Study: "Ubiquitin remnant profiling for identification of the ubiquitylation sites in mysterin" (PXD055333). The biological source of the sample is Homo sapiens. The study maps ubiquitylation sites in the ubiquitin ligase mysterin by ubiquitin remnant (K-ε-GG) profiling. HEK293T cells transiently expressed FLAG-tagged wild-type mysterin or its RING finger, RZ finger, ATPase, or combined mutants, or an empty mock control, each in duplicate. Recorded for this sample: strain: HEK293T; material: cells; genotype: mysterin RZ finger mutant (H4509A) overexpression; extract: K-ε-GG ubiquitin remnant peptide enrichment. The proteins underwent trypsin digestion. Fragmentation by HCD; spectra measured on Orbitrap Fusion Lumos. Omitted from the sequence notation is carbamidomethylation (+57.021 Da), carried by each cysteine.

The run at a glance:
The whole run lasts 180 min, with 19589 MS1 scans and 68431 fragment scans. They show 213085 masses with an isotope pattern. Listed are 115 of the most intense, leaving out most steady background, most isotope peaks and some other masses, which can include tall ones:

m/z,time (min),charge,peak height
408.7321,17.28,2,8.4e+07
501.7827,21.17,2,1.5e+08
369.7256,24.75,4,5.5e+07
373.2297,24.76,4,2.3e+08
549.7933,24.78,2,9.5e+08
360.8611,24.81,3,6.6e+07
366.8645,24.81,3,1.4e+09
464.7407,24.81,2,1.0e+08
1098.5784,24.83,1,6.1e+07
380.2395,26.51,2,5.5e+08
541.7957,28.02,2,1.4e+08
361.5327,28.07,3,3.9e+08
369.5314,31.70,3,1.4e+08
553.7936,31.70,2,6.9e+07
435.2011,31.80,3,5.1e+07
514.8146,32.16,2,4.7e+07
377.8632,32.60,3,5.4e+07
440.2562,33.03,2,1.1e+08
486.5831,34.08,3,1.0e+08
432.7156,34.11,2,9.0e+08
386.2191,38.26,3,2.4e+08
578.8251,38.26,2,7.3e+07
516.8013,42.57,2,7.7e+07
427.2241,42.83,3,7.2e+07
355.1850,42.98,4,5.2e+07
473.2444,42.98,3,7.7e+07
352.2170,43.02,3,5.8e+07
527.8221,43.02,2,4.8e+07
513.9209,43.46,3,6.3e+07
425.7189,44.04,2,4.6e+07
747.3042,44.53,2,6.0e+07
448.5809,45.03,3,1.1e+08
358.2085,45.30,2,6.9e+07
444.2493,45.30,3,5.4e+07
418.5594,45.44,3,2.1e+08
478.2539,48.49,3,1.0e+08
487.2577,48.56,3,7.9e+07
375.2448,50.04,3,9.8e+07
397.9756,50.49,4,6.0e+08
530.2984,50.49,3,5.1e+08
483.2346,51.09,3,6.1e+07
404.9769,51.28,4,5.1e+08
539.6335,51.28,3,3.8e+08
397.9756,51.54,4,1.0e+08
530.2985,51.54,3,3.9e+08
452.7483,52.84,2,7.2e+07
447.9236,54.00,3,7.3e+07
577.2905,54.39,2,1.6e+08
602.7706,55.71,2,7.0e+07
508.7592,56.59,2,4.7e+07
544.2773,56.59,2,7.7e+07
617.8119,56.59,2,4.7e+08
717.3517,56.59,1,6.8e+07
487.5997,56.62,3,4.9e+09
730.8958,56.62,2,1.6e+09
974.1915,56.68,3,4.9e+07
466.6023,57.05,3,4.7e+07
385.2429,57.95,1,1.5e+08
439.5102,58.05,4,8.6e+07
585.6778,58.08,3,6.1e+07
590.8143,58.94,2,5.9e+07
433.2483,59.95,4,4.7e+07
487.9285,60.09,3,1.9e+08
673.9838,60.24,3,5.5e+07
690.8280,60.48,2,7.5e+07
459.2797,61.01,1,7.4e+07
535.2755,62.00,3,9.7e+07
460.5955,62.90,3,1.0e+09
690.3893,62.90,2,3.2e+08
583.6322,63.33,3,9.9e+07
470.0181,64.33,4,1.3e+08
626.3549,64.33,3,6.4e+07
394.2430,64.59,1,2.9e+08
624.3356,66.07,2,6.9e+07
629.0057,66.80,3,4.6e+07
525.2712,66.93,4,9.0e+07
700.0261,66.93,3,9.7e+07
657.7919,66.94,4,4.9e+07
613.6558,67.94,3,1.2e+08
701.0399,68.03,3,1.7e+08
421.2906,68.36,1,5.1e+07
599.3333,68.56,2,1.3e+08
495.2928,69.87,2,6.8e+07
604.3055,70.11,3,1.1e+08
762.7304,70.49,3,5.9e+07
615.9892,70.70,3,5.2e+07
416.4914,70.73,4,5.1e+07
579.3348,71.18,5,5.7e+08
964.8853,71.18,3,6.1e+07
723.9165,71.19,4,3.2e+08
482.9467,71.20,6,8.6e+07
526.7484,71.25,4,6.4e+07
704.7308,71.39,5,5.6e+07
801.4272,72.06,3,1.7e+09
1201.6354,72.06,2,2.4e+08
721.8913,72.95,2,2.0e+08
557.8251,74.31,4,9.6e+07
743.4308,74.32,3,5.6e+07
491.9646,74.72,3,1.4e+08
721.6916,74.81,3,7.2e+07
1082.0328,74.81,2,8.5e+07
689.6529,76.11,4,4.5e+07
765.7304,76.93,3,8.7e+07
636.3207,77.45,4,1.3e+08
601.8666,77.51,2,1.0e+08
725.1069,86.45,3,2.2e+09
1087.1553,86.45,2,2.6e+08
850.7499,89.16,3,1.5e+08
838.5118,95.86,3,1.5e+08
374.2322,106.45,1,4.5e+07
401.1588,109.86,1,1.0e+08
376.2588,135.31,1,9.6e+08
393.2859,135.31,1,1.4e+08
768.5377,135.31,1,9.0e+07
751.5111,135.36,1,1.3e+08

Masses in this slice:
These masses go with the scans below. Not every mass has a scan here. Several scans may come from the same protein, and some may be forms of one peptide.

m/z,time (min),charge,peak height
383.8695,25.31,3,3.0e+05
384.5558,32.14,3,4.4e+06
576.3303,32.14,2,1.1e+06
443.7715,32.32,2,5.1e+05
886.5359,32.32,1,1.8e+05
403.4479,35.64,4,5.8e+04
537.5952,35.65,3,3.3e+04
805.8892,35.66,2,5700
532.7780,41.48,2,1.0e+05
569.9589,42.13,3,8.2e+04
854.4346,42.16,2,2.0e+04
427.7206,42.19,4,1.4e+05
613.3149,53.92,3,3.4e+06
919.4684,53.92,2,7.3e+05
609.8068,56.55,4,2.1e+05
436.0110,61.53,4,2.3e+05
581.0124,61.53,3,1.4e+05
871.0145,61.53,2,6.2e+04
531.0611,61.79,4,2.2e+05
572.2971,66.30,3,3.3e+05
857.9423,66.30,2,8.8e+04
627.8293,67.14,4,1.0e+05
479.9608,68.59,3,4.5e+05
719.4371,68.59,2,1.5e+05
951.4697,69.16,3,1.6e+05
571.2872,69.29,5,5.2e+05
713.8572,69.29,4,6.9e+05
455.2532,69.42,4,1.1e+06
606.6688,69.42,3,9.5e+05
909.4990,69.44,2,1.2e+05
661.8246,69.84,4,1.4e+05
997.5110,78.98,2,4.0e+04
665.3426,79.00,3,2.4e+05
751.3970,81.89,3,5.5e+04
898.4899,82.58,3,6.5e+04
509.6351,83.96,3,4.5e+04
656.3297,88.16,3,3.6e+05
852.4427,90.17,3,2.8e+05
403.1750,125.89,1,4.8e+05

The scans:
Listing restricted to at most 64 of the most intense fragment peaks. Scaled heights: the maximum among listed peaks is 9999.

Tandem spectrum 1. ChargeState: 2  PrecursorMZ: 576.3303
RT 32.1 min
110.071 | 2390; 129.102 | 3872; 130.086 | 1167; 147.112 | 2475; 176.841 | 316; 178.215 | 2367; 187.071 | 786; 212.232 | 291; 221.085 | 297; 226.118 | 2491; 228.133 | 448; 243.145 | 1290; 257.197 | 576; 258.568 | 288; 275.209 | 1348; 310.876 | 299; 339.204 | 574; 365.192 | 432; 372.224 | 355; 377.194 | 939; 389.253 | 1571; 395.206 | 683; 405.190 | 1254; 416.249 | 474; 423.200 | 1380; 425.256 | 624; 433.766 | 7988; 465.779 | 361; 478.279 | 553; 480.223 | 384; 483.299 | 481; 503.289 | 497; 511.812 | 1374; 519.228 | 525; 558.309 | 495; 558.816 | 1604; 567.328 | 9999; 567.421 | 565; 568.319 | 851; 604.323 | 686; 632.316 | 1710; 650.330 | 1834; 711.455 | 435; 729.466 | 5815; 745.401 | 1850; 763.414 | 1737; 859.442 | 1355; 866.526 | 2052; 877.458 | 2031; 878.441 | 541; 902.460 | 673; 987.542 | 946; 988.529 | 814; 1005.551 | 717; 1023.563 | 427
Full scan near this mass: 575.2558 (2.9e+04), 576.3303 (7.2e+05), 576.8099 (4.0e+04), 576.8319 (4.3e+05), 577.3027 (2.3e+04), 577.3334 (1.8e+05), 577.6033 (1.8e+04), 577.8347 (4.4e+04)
Peptide: EGVHGGLINKK (99%)
Ion assignments:
mz,ion
147.112,y1
275.209,y2
389.253,y3
729.466,y7
866.526,y8
433.766,y8++
483.299,y9++
511.812,y10++
187.071,b2
423.200,b4
480.223,b5
650.330,b7
763.414,b8
877.458,b9
1005.551,b10
129.102,y1-H2O
130.086,y1-NH3
257.197,y2-H2O
372.224,y3-NH3
425.256,y8-NH3++
405.190,b4-H2O
632.316,b7-H2O
745.401,b8-H2O
859.442,b9-H2O
987.542,b10-H2O
988.529,b10-NH3
395.206,a4
567.328,precursor-H2O++
228.133,int. IN
243.145,int. NK
365.192,int. HGGL
110.071,imm. H

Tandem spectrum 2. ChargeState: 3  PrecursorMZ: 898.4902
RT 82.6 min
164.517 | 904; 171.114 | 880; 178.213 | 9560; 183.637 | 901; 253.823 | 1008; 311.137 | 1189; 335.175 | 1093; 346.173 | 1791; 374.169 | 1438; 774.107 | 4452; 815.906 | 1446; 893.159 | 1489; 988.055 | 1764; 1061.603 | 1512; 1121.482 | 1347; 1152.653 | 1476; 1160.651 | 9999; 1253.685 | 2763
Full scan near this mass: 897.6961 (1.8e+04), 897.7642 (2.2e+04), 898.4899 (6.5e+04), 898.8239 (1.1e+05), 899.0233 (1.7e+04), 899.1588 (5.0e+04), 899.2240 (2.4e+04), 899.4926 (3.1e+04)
Peptide: STGGAPTFNVTVTK[GG]TDKTLVLLMGK (30%) / STGGAPTFNVTVTKTDK[GG]TLVLLMGK (30%)
Ion assignments under the best match:
mz,ion
335.175,y3
988.055,y17++
1061.603,y18++
1160.651,y20++
374.169,b5
346.173,a5

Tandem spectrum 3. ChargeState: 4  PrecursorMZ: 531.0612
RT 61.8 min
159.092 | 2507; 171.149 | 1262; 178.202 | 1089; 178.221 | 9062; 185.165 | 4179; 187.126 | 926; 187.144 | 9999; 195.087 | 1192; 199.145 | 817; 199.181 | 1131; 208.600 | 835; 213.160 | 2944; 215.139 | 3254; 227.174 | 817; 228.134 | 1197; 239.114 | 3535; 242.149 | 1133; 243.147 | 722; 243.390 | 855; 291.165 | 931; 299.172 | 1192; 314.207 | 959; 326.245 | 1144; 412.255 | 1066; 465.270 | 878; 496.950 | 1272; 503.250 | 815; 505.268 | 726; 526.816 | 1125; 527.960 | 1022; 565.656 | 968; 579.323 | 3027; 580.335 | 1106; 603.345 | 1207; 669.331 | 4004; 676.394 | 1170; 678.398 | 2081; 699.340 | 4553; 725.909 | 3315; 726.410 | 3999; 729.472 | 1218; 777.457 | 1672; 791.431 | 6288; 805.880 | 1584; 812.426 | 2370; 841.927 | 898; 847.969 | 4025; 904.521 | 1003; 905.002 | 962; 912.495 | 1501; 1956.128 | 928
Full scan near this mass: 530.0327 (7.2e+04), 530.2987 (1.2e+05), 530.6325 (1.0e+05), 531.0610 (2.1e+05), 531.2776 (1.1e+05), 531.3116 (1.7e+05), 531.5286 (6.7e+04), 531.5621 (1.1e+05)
Peptide: TLVLLMGK[GG]EGVHGGLINKK (80%) / TLVLLMGKEGVHGGLINK[GG]K (5%)
Ion assignments under the best match:
mz,ion
729.472,y7
465.270,y12+++
725.909,y13++
791.431,y14++
527.960,y14+++
847.969,y15++
565.656,y15+++
904.521,y16++
603.345,y16+++
215.139,b2
314.207,b3
187.144,a2
228.134,int. GGL
326.245,int. LVL
726.410,y13++ isotope

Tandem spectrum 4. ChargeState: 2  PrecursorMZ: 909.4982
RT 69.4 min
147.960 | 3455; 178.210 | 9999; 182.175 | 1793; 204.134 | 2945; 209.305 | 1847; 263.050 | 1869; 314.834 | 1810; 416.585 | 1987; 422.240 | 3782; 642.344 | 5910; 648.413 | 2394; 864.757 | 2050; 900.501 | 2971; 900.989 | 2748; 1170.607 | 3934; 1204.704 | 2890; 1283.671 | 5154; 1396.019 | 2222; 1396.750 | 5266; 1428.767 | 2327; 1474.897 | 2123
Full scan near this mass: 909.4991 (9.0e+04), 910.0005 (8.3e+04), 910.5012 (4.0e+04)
Peptide: FK[GG]SHTDQLVLIFAGK (90%)
Ion assignments:
mz,ion
204.134,y2
422.240,y4
648.413,y6
1204.704,y11
1428.767,y13
1170.607,b9
1283.671,b10
642.344,b10++
1396.750,b11
900.501,precursor-H2O++
900.989,precursor-NH3++

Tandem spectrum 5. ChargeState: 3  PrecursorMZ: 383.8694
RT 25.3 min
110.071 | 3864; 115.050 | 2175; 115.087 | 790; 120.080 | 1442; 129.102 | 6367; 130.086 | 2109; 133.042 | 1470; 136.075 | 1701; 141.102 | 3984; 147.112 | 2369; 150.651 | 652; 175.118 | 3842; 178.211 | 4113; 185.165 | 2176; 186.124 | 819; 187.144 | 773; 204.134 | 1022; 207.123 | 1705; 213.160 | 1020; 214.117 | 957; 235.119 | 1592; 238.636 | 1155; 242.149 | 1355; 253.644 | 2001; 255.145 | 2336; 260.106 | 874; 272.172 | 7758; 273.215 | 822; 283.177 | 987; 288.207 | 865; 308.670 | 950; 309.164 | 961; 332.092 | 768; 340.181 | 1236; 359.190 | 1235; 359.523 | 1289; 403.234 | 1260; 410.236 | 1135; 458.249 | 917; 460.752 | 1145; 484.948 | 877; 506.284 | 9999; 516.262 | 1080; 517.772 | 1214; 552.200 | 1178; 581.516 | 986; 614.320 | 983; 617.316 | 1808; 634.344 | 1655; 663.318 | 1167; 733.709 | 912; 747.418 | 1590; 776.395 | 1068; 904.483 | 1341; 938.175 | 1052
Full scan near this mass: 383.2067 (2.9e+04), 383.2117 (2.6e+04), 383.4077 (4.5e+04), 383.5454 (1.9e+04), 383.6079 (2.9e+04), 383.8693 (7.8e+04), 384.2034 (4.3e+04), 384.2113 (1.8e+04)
Peptide: CK[GG]IQPHPR (98%)
Ion assignments:
mz,ion
175.118,y1
272.172,y2
506.284,y4
253.644,y4++
634.344,y5
747.418,y6
516.262,b3
255.145,y2-NH3
617.316,y5-NH3
309.164,y5-NH3++
133.042,a1
110.071,imm. H

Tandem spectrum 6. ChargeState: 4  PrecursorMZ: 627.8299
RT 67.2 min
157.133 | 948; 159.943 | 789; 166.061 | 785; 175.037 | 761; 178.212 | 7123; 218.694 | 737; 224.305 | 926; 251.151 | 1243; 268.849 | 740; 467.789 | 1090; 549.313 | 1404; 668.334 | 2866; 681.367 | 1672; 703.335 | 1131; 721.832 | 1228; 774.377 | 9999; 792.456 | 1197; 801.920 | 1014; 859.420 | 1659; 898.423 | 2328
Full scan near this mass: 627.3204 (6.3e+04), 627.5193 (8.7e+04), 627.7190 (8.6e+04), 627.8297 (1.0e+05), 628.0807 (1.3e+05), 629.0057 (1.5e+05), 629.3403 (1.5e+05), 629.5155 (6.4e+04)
Peptide: IHNALK[GG]GIPDDRDGLFDTIQR (90%)
Ion assignments:
mz,ion
668.334,y11++
774.377,y13++
859.420,y15++
251.151,b2
549.313,b5

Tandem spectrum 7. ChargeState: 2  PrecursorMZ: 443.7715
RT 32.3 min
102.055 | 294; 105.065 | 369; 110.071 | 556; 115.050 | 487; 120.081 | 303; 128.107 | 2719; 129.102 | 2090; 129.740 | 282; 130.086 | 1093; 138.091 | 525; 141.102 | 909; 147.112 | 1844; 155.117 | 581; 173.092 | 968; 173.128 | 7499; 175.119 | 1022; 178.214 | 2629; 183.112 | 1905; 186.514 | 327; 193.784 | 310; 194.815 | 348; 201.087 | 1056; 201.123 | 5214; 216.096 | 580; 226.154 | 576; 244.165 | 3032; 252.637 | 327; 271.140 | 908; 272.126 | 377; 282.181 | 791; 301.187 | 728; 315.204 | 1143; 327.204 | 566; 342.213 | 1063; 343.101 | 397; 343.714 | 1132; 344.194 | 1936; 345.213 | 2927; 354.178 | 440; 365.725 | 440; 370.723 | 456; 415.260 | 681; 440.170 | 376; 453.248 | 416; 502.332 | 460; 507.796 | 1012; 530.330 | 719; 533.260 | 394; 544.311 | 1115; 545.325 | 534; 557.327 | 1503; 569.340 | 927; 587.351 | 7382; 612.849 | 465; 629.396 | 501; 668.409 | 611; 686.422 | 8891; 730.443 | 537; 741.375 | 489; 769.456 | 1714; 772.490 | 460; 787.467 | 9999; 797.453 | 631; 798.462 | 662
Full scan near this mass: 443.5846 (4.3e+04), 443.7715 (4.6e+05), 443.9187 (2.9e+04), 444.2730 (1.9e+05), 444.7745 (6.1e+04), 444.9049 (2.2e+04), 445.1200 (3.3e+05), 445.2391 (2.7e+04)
Peptide: VTVK[GG]TPK (99%)
Ion assignments:
mz,ion
147.112,y1
244.165,y2
345.213,y3
587.351,y4
686.422,y5
343.714,y5++
787.467,y6
201.123,b2
370.723,b6++
129.102,y1-H2O
130.086,y1-NH3
226.154,y2-H2O
327.204,y3-H2O
569.340,y4-H2O
668.409,y5-H2O
769.456,y6-H2O
183.112,b2-H2O
282.181,b3-H2O
173.128,a2
342.213,int. VK[GG]
344.194,int. K[GG]T
544.311,int. TVK[GG]T

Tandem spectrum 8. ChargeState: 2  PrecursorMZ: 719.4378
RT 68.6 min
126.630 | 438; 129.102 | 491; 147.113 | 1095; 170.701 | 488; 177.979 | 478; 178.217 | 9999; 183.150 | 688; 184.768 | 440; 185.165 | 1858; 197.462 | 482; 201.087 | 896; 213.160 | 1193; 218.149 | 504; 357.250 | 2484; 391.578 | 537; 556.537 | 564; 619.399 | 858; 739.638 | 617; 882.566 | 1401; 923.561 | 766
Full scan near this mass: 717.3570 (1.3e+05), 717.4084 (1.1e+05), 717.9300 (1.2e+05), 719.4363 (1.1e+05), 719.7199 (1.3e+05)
Peptide: EALK[GG]EAVILPIK (90%)
Ion assignments:
mz,ion
147.113,y1
357.250,y3
882.566,y8
619.399,y10++
201.087,b2
129.102,y1-H2O

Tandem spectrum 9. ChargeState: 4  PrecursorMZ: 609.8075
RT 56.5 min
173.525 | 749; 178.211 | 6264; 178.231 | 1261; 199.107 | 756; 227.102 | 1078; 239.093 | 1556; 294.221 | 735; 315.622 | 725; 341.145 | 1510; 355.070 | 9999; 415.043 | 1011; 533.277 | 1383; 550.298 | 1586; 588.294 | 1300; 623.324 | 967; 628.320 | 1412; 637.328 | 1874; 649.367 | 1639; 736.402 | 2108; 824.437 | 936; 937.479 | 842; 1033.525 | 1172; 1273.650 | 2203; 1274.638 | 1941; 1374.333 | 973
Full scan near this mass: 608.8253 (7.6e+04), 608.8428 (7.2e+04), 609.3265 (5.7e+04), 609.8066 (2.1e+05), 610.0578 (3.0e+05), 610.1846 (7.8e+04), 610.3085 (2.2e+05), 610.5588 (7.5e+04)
Peptide: TPK[GG]EKEEFAVPENSSVQQFK (45%) / TPKEK[GG]EEFAVPENSSVQQFK (40%)
Ion assignments under the best match:
mz,ion
550.298,y4
649.367,y5
736.402,y6
937.479,y8
199.107,b2
1273.650,b10
637.328,b10++
533.277,y4-NH3
628.320,b10-H2O++
341.145,int. PEN

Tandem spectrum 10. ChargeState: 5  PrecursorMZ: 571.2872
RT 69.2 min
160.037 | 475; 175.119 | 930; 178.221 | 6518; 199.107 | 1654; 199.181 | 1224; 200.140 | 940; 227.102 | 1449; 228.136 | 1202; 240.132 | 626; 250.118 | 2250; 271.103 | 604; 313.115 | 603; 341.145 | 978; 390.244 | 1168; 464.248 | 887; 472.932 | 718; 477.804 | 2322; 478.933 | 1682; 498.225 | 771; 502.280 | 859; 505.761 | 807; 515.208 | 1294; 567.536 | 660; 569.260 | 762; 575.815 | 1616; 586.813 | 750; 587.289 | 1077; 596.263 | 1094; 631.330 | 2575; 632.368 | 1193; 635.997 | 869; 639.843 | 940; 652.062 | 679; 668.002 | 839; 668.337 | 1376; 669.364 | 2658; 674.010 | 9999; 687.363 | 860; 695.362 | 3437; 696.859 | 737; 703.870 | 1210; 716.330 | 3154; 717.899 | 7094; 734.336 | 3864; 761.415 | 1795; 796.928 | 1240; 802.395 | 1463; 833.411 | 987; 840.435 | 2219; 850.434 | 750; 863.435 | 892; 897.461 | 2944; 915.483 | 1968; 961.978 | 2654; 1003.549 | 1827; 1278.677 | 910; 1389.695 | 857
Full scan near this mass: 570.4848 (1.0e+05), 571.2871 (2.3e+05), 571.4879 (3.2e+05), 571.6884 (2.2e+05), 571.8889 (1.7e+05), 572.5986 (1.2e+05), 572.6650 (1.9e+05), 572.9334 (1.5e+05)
Peptide: EKEEFAVPENSSVQQFK[GG]EEISKR (99%)
Ion assignments:
mz,ion
175.119,y1
390.244,y3
632.368,y5
761.415,y6
1003.549,y7
502.280,y7++
575.815,y8++
1278.677,y9
639.843,y9++
703.870,y10++
796.928,y12++
840.435,y13++
897.461,y14++
961.978,y15++
674.010,y16+++
734.336,b6
833.411,b7
631.330,y9-NH3++
1389.695,y10-NH3
695.362,y10-NH3++
240.132,b2-H2O
498.225,b4-H2O
716.330,b6-H2O
199.107,int. PE-CO
200.140,int. VQ-CO
227.102,int. PE
228.136,int. VQ
341.145,int. PEN
515.208,int. PENSS

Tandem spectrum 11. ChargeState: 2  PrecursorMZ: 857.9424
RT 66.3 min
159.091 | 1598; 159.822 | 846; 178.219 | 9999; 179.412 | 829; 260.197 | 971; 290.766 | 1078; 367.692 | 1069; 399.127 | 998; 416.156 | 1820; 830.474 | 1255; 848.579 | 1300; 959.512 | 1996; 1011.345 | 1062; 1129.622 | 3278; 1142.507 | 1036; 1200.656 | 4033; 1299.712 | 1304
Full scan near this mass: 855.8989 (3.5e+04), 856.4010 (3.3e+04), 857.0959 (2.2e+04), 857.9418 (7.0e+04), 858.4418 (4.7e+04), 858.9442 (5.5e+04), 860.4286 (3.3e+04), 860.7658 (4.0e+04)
Peptide: WNDVAGLEGAK[GG]EALK (90%)
Ion assignments:
mz,ion
260.197,y2
830.474,y7
959.512,y8
1129.622,y10
1200.656,y11
1299.712,y12
416.156,b3
399.127,b3-NH3
159.091,imm. W

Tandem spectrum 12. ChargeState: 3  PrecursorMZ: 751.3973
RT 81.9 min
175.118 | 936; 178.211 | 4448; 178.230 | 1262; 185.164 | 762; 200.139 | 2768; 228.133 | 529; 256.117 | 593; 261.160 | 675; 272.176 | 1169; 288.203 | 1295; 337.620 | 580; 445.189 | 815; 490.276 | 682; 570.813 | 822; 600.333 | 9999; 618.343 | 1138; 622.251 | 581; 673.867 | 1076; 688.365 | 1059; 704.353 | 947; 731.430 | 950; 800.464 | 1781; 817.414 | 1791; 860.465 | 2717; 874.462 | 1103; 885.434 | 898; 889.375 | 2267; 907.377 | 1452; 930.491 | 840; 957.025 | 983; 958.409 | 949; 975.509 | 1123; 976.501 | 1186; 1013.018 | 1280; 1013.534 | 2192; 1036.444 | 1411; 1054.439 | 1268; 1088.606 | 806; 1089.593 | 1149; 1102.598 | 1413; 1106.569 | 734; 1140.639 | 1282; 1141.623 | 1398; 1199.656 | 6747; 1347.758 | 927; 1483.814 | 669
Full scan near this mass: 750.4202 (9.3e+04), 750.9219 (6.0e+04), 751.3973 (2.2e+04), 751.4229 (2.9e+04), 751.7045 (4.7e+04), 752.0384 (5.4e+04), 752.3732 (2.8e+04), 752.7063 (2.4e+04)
Peptide: NIPTTK[GG]DVEPLLEIDGDIR (90%)
Ion assignments:
mz,ion
175.118,y1
288.203,y2
688.365,y6
817.414,y7
930.491,y8
1140.639,y10
570.813,y10++
1013.018,y17++
228.133,b2
200.139,a2

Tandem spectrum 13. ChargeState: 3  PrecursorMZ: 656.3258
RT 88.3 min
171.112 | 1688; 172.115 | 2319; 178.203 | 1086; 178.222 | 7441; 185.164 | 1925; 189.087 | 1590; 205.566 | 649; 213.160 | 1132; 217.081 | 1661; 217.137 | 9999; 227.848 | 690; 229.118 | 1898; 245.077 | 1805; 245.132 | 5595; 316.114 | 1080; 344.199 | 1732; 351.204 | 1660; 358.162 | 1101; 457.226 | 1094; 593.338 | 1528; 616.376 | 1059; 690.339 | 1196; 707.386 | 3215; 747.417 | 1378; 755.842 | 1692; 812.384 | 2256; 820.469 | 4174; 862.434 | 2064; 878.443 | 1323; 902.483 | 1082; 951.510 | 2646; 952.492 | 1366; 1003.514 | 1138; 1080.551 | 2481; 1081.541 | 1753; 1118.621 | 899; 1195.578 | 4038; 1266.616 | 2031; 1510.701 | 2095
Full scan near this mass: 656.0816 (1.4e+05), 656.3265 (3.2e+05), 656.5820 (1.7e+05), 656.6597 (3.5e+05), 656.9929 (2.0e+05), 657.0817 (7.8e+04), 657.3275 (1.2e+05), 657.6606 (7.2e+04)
Peptide: MLVLDEADEMLNK[GG]GFK (99%)
Ion assignments:
mz,ion
351.204,y3
593.338,y4
707.386,y5
820.469,y6
951.510,y7
1080.551,y8
1195.578,y9
1266.616,y10
1510.701,y12
755.842,y12++
812.384,y13++
245.132,b2
344.199,b3
217.137,a2
185.164,int. LV-CO
213.160,int. LV
217.081,int. DE-CO
229.118,int. LD
245.077,int. DE
316.114,int. DEA
358.162,int. LDE
457.226,int. VLDE

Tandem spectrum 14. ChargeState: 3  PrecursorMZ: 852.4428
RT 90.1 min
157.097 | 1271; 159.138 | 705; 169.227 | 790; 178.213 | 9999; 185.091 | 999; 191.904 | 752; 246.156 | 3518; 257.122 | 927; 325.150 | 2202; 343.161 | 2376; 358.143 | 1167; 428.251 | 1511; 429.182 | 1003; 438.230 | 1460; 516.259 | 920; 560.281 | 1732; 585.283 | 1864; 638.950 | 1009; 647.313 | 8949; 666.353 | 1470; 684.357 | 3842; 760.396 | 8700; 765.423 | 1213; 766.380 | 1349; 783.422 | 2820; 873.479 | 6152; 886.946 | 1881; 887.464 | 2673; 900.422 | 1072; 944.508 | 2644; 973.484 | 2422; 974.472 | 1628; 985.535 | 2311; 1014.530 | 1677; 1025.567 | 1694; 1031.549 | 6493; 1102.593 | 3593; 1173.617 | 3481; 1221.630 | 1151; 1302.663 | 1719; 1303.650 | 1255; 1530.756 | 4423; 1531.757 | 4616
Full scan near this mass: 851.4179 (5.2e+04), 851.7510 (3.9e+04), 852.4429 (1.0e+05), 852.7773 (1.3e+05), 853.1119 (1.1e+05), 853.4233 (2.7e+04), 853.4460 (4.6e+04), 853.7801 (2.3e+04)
Peptide: SPASIEVVK[GG]PMEAASAILSQADAR (99%)
Ion assignments:
mz,ion
246.156,y2
560.281,y5
647.313,y6
760.396,y7
873.479,y8
944.508,y9
1031.549,y10
1102.593,y11
1173.617,y12
1302.663,y13
1530.756,y15
886.946,y16++
185.091,b2
343.161,b4
585.283,b6
684.357,b7
783.422,b8
1025.567,b9
1014.530,y10-NH3
325.150,b4-H2O
438.230,b5-H2O
666.353,b7-H2O
765.423,b8-H2O
157.097,a2
358.143,int. PME
429.182,int. PMEA
1531.757,y15 isotope

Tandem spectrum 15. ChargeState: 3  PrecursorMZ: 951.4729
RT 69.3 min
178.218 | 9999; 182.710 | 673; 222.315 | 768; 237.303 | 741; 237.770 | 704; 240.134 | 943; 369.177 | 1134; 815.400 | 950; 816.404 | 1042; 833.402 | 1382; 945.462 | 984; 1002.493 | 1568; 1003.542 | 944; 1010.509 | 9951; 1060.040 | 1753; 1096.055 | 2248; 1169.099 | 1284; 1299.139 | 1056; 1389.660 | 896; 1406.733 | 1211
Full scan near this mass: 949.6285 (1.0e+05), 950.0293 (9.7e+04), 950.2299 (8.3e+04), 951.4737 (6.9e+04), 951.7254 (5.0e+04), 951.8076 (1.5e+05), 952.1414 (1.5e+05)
Peptide: EKEEFAVPENSSVQQFKEEISK[GG]R (30%) / EKEEFAVPENSSVQQFK[GG]EEISKR (30%)
Ion assignments under the best match:
mz,ion
1003.542,y7
1406.733,y10
1010.509,y16++
1060.040,y17++
1169.099,y19++
833.402,b7
240.134,b2-H2O
369.177,b3-H2O
815.400,b7-H2O
945.462,precursor-H2O+++

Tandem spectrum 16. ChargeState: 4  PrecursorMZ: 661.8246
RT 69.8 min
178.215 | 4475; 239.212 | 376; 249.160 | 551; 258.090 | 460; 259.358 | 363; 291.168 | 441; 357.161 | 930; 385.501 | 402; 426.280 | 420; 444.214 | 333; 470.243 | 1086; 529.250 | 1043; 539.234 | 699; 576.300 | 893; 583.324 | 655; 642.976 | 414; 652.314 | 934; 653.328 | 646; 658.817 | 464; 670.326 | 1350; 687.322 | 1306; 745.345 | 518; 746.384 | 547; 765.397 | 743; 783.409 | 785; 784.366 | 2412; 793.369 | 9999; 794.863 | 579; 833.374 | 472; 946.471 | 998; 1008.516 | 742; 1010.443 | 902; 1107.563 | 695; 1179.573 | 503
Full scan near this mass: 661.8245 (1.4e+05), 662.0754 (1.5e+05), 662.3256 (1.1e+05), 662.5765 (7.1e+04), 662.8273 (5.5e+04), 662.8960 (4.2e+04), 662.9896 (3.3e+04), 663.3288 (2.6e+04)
Peptide: EAPCVLIYIPDGHTK[GG]EMPTSGSK (90%)
Ion assignments:
mz,ion
291.168,y3
576.300,y6
1179.573,y10
658.817,y11++
687.322,y12++
793.369,y14++
529.250,y14+++
670.326,b6
783.409,b7
946.471,b8
784.366,y14-H2O++
539.234,b5-H2O
652.314,b6-H2O
765.397,b7-H2O
258.090,int. PC
357.161,int. PCV
470.243,int. PCVL
583.324,int. PCVLI

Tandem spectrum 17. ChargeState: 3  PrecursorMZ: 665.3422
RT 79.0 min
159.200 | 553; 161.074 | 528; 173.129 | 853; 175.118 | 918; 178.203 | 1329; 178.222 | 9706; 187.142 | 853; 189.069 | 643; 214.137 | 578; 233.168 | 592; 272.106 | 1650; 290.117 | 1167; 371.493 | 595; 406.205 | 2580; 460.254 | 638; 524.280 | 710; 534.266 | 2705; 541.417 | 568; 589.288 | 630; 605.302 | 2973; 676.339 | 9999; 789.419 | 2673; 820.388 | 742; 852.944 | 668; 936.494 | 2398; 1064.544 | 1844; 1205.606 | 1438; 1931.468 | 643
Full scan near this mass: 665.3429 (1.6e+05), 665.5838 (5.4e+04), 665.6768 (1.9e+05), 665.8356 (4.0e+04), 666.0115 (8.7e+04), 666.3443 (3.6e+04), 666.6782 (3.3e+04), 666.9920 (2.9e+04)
Peptide: GMTVEGLK[GG]QFIAAQGSSR (99%)
Ion assignments:
mz,ion
175.118,y1
406.205,y4
534.266,y5
605.302,y6
676.339,y7
789.419,y8
936.494,y9
1064.544,y10
852.944,y15++
189.069,b2
290.117,b3
1205.606,b10
272.106,b3-H2O
161.074,a2
460.254,int. QFIA

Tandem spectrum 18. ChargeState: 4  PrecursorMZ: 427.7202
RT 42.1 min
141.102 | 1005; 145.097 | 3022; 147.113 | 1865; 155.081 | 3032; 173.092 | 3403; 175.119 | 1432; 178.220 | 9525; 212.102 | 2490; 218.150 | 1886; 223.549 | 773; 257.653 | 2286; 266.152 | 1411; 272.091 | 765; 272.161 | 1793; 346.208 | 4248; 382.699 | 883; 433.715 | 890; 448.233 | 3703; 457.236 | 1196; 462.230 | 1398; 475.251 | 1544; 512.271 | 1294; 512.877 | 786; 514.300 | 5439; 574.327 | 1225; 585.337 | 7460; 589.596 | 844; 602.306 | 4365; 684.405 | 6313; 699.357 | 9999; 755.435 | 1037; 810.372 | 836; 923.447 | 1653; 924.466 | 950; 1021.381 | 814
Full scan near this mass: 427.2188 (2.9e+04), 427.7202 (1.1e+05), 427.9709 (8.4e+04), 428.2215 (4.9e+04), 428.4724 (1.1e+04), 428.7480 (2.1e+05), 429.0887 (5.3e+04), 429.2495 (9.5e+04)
Peptide: GMHQK[GG]GGIPNVEGAAK (99%)
Ion assignments:
mz,ion
147.113,y1
218.150,y2
145.097,y3++
346.208,y4
475.251,y5
810.372,b7
923.447,b8
462.230,b8++
272.161,y3-NH3
457.236,y5-H2O

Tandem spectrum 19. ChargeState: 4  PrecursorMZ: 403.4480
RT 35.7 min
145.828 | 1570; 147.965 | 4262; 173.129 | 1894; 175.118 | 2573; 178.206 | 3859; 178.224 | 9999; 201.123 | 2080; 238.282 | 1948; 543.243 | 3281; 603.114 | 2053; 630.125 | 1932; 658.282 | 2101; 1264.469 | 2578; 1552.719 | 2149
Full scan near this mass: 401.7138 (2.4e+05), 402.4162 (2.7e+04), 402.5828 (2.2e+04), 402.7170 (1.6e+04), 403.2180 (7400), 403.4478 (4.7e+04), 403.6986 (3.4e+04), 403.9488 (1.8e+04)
Peptide: LSPEGQK[GG]VDHCAR (90%)
Ion assignments:
mz,ion
175.118,y1
543.243,y4
658.282,y5
201.123,b2
173.129,a2

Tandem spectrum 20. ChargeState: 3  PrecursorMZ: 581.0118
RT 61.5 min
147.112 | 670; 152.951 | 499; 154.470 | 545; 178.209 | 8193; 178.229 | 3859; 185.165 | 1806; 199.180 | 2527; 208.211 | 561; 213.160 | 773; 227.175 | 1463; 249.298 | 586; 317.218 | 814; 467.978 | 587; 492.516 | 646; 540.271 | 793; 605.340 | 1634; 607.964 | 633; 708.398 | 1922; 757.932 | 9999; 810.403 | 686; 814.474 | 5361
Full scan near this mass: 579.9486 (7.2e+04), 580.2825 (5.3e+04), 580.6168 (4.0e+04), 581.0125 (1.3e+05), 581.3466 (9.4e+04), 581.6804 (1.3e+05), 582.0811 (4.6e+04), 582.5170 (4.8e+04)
Peptide: ILVK[GG]RDELTLEGIK (85%)
Ion assignments:
mz,ion
147.112,y1
317.218,y3
708.398,y11++
757.932,y12++
814.474,y13++
227.175,b2
199.180,a2
185.165,int. LV-CO
213.160,int. LV

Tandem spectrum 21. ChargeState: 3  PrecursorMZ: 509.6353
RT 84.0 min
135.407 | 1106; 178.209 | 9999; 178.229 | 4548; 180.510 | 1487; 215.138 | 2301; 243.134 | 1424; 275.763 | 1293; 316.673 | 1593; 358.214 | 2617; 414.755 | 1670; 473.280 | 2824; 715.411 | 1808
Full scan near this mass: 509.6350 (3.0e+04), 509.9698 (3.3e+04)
Peptide: EILETLIK[GG]GLQR (90%)
Ion assignments:
mz,ion
473.280,y4
715.411,y5
358.214,y5++
414.755,y6++
243.134,b2
215.138,a2

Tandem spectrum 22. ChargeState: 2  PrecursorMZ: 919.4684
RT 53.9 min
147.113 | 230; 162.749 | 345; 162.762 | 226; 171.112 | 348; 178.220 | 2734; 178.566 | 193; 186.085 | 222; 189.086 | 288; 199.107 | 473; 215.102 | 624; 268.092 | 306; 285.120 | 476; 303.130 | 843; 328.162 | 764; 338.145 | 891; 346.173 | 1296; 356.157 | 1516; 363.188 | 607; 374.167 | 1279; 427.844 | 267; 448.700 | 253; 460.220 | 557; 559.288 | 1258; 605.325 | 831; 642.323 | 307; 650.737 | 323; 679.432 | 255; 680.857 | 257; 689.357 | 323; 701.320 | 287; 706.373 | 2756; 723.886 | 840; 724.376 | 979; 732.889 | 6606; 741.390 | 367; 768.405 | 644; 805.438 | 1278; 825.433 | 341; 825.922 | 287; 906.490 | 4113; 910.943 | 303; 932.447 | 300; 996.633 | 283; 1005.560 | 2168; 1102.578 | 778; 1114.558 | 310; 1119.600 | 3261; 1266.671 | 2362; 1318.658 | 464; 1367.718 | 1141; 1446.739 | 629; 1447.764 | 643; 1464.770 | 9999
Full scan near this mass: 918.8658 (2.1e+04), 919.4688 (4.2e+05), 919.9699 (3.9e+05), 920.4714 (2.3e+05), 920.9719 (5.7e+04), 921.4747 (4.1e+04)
Peptide: STGGAPTFNVTVTK[GG]TDK (99%)
Ion assignments:
mz,ion
147.113,y1
363.188,y3
605.325,y4
706.373,y5
805.438,y6
906.490,y7
1005.560,y8
1119.600,y9
1266.671,y10
1367.718,y11
1464.770,y12
732.889,y12++
768.405,y13++
825.433,y15++
189.086,b2
303.130,b4
374.167,b5
932.447,b10
1102.578,y9-NH3
723.886,y12-H2O++
724.376,y12-NH3++
285.120,b4-H2O
356.157,b5-H2O
701.320,b8-H2O
1114.558,b12-H2O
346.173,a5
171.112,int. PT-CO
186.085,int. GGA
199.107,int. PT
460.220,int. PTFN
559.288,int. PTFNV

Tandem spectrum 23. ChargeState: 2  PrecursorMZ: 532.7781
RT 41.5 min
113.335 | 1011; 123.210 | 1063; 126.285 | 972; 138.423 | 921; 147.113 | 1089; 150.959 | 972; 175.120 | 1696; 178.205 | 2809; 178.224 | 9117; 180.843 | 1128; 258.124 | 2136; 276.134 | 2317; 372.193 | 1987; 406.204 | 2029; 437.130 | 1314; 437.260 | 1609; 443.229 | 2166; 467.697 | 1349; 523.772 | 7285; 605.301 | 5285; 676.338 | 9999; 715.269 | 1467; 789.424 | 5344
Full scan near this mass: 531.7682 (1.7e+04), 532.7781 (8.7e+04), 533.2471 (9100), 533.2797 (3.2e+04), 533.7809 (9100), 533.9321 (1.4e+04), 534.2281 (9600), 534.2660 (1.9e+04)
Against scan 17, this peptide measures about 929.46 Da lighter. Shared peaks include scan 17's y1, y4, y6, y7 and y8.
Peptide: QFIAAQGSSR (99%)
Ion assignments:
mz,ion
175.120,y1
406.204,y4
605.301,y6
676.338,y7
789.424,y8
276.134,b2
258.124,b2-H2O
372.193,b3-NH3
443.229,b4-NH3
523.772,precursor-H2O++

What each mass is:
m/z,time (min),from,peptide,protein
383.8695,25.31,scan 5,CK[GG]IQPHPR,EPRS1
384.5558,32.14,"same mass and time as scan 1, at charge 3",EGVHGGLINKK,PFN1
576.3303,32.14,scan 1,EGVHGGLINKK,PFN1
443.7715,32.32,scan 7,VTVK[GG]TPK,UBQLN1 (or a close relative)
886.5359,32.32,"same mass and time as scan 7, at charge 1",VTVK[GG]TPK,UBQLN1 (or a close relative)
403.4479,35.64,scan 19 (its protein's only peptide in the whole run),LSPEGQK[GG]VDHCAR,TRIM5 (rests on one peptide)
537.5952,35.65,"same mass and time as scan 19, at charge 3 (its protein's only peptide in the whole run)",LSPEGQK[GG]VDHCAR,TRIM5 (rests on one peptide)
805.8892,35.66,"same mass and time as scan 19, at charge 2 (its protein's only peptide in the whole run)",LSPEGQK[GG]VDHCAR,TRIM5 (rests on one peptide)
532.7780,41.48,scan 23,QFIAAQGSSR,EPRS1
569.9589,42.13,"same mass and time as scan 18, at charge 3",GMHQK[GG]GGIPNVEGAAK,GNL3
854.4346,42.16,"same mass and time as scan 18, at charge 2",GMHQK[GG]GGIPNVEGAAK,GNL3
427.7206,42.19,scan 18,GMHQK[GG]GGIPNVEGAAK,GNL3
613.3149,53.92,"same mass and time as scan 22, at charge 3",STGGAPTFNVTVTK[GG]TDK,PFN1
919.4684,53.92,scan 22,STGGAPTFNVTVTK[GG]TDK,PFN1
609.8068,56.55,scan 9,TPK[GG]EKEEFAVPENSSVQQFK (site uncertain),UBQLN1 (or a close relative)
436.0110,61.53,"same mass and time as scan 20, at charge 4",ILVK[GG]RDELTLEGIK,EIF4A3
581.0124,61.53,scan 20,ILVK[GG]RDELTLEGIK,EIF4A3
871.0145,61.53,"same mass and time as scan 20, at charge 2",ILVK[GG]RDELTLEGIK,EIF4A3
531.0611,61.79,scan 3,TLVLLMGK[GG]EGVHGGLINKK (site uncertain),PFN1
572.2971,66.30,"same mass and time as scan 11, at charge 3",WNDVAGLEGAK[GG]EALK,VPS4A
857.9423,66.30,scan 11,WNDVAGLEGAK[GG]EALK,VPS4A
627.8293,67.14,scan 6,IHNALK[GG]GIPDDRDGLFDTIQR,USP9X (or a close relative)
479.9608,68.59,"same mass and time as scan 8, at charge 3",EALK[GG]EAVILPIK,VPS4A (or a close relative)
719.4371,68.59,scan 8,EALK[GG]EAVILPIK,VPS4A (or a close relative)
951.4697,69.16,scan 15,EKEEFAVPENSSVQQFKEEISK[GG]R (only a guess),"UBQLN1, if the peptide is right"
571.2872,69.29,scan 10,EKEEFAVPENSSVQQFK[GG]EEISKR,UBQLN1
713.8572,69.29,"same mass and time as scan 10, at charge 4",EKEEFAVPENSSVQQFK[GG]EEISKR,UBQLN1
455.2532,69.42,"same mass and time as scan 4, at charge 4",FK[GG]SHTDQLVLIFAGK,UBQLN1
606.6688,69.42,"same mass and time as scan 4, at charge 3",FK[GG]SHTDQLVLIFAGK,UBQLN1
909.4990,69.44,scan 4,FK[GG]SHTDQLVLIFAGK,UBQLN1
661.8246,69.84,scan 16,EAPCVLIYIPDGHTK[GG]EMPTSGSK,EPRS1
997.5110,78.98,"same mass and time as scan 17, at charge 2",GMTVEGLK[GG]QFIAAQGSSR,EPRS1
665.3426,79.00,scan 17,GMTVEGLK[GG]QFIAAQGSSR,EPRS1
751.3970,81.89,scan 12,NIPTTK[GG]DVEPLLEIDGDIR,KIDINS220
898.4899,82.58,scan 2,STGGAPTFNVTVTK[GG]TDKTLVLLMGK (only a guess),"PFN1, if the peptide is right"
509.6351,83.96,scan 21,EILETLIK[GG]GLQR,GFPT1
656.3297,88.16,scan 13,MLVLDEADEMLNK[GG]GFK,EIF4A3
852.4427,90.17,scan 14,SPASIEVVK[GG]PMEAASAILSQADAR,GNL3
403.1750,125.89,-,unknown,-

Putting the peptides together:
- Scans 1, 3 and 22: 3 peptides of Profilin-1 (PFN1, P07737). These scans cover residues 92-127 of its 140 residues. Scan 2 may belong here too.
- Scans 4, 7, 9 and 10: 4 peptides of Ubiquilin-1 (UBQLN1, Q9UMX0). These scans cover residues 39-83 of its 589 residues. 2 of the peptides could also come from a close relative. Scan 15 may belong here too.
- Scans 5, 16, 17 and 23: 4 peptides of Bifunctional glutamate/proline--tRNA ligase (EPRS1, P07814). These scans cover residues 359-366, 465-482 and 694-716 of its 1512 residues.
- Scans 8 and 11: 2 peptides of Vacuolar protein sorting-associated protein 4A (VPS4A, Q9UN37). These scans cover residues 126-148 of its 437 residues. 1 of the peptides could also come from a close relative.
- Scans 13 and 20: 2 peptides of Eukaryotic initiation factor 4A-III (EIF4A3, P38919). These scans cover residues 183-198 and 239-252 of its 411 residues.
- Scans 14 and 18: 2 peptides of Guanine nucleotide-binding protein-like 3 (GNL3, Q9BVP2). These scans cover residues 324-347 and 373-388 of its 549 residues.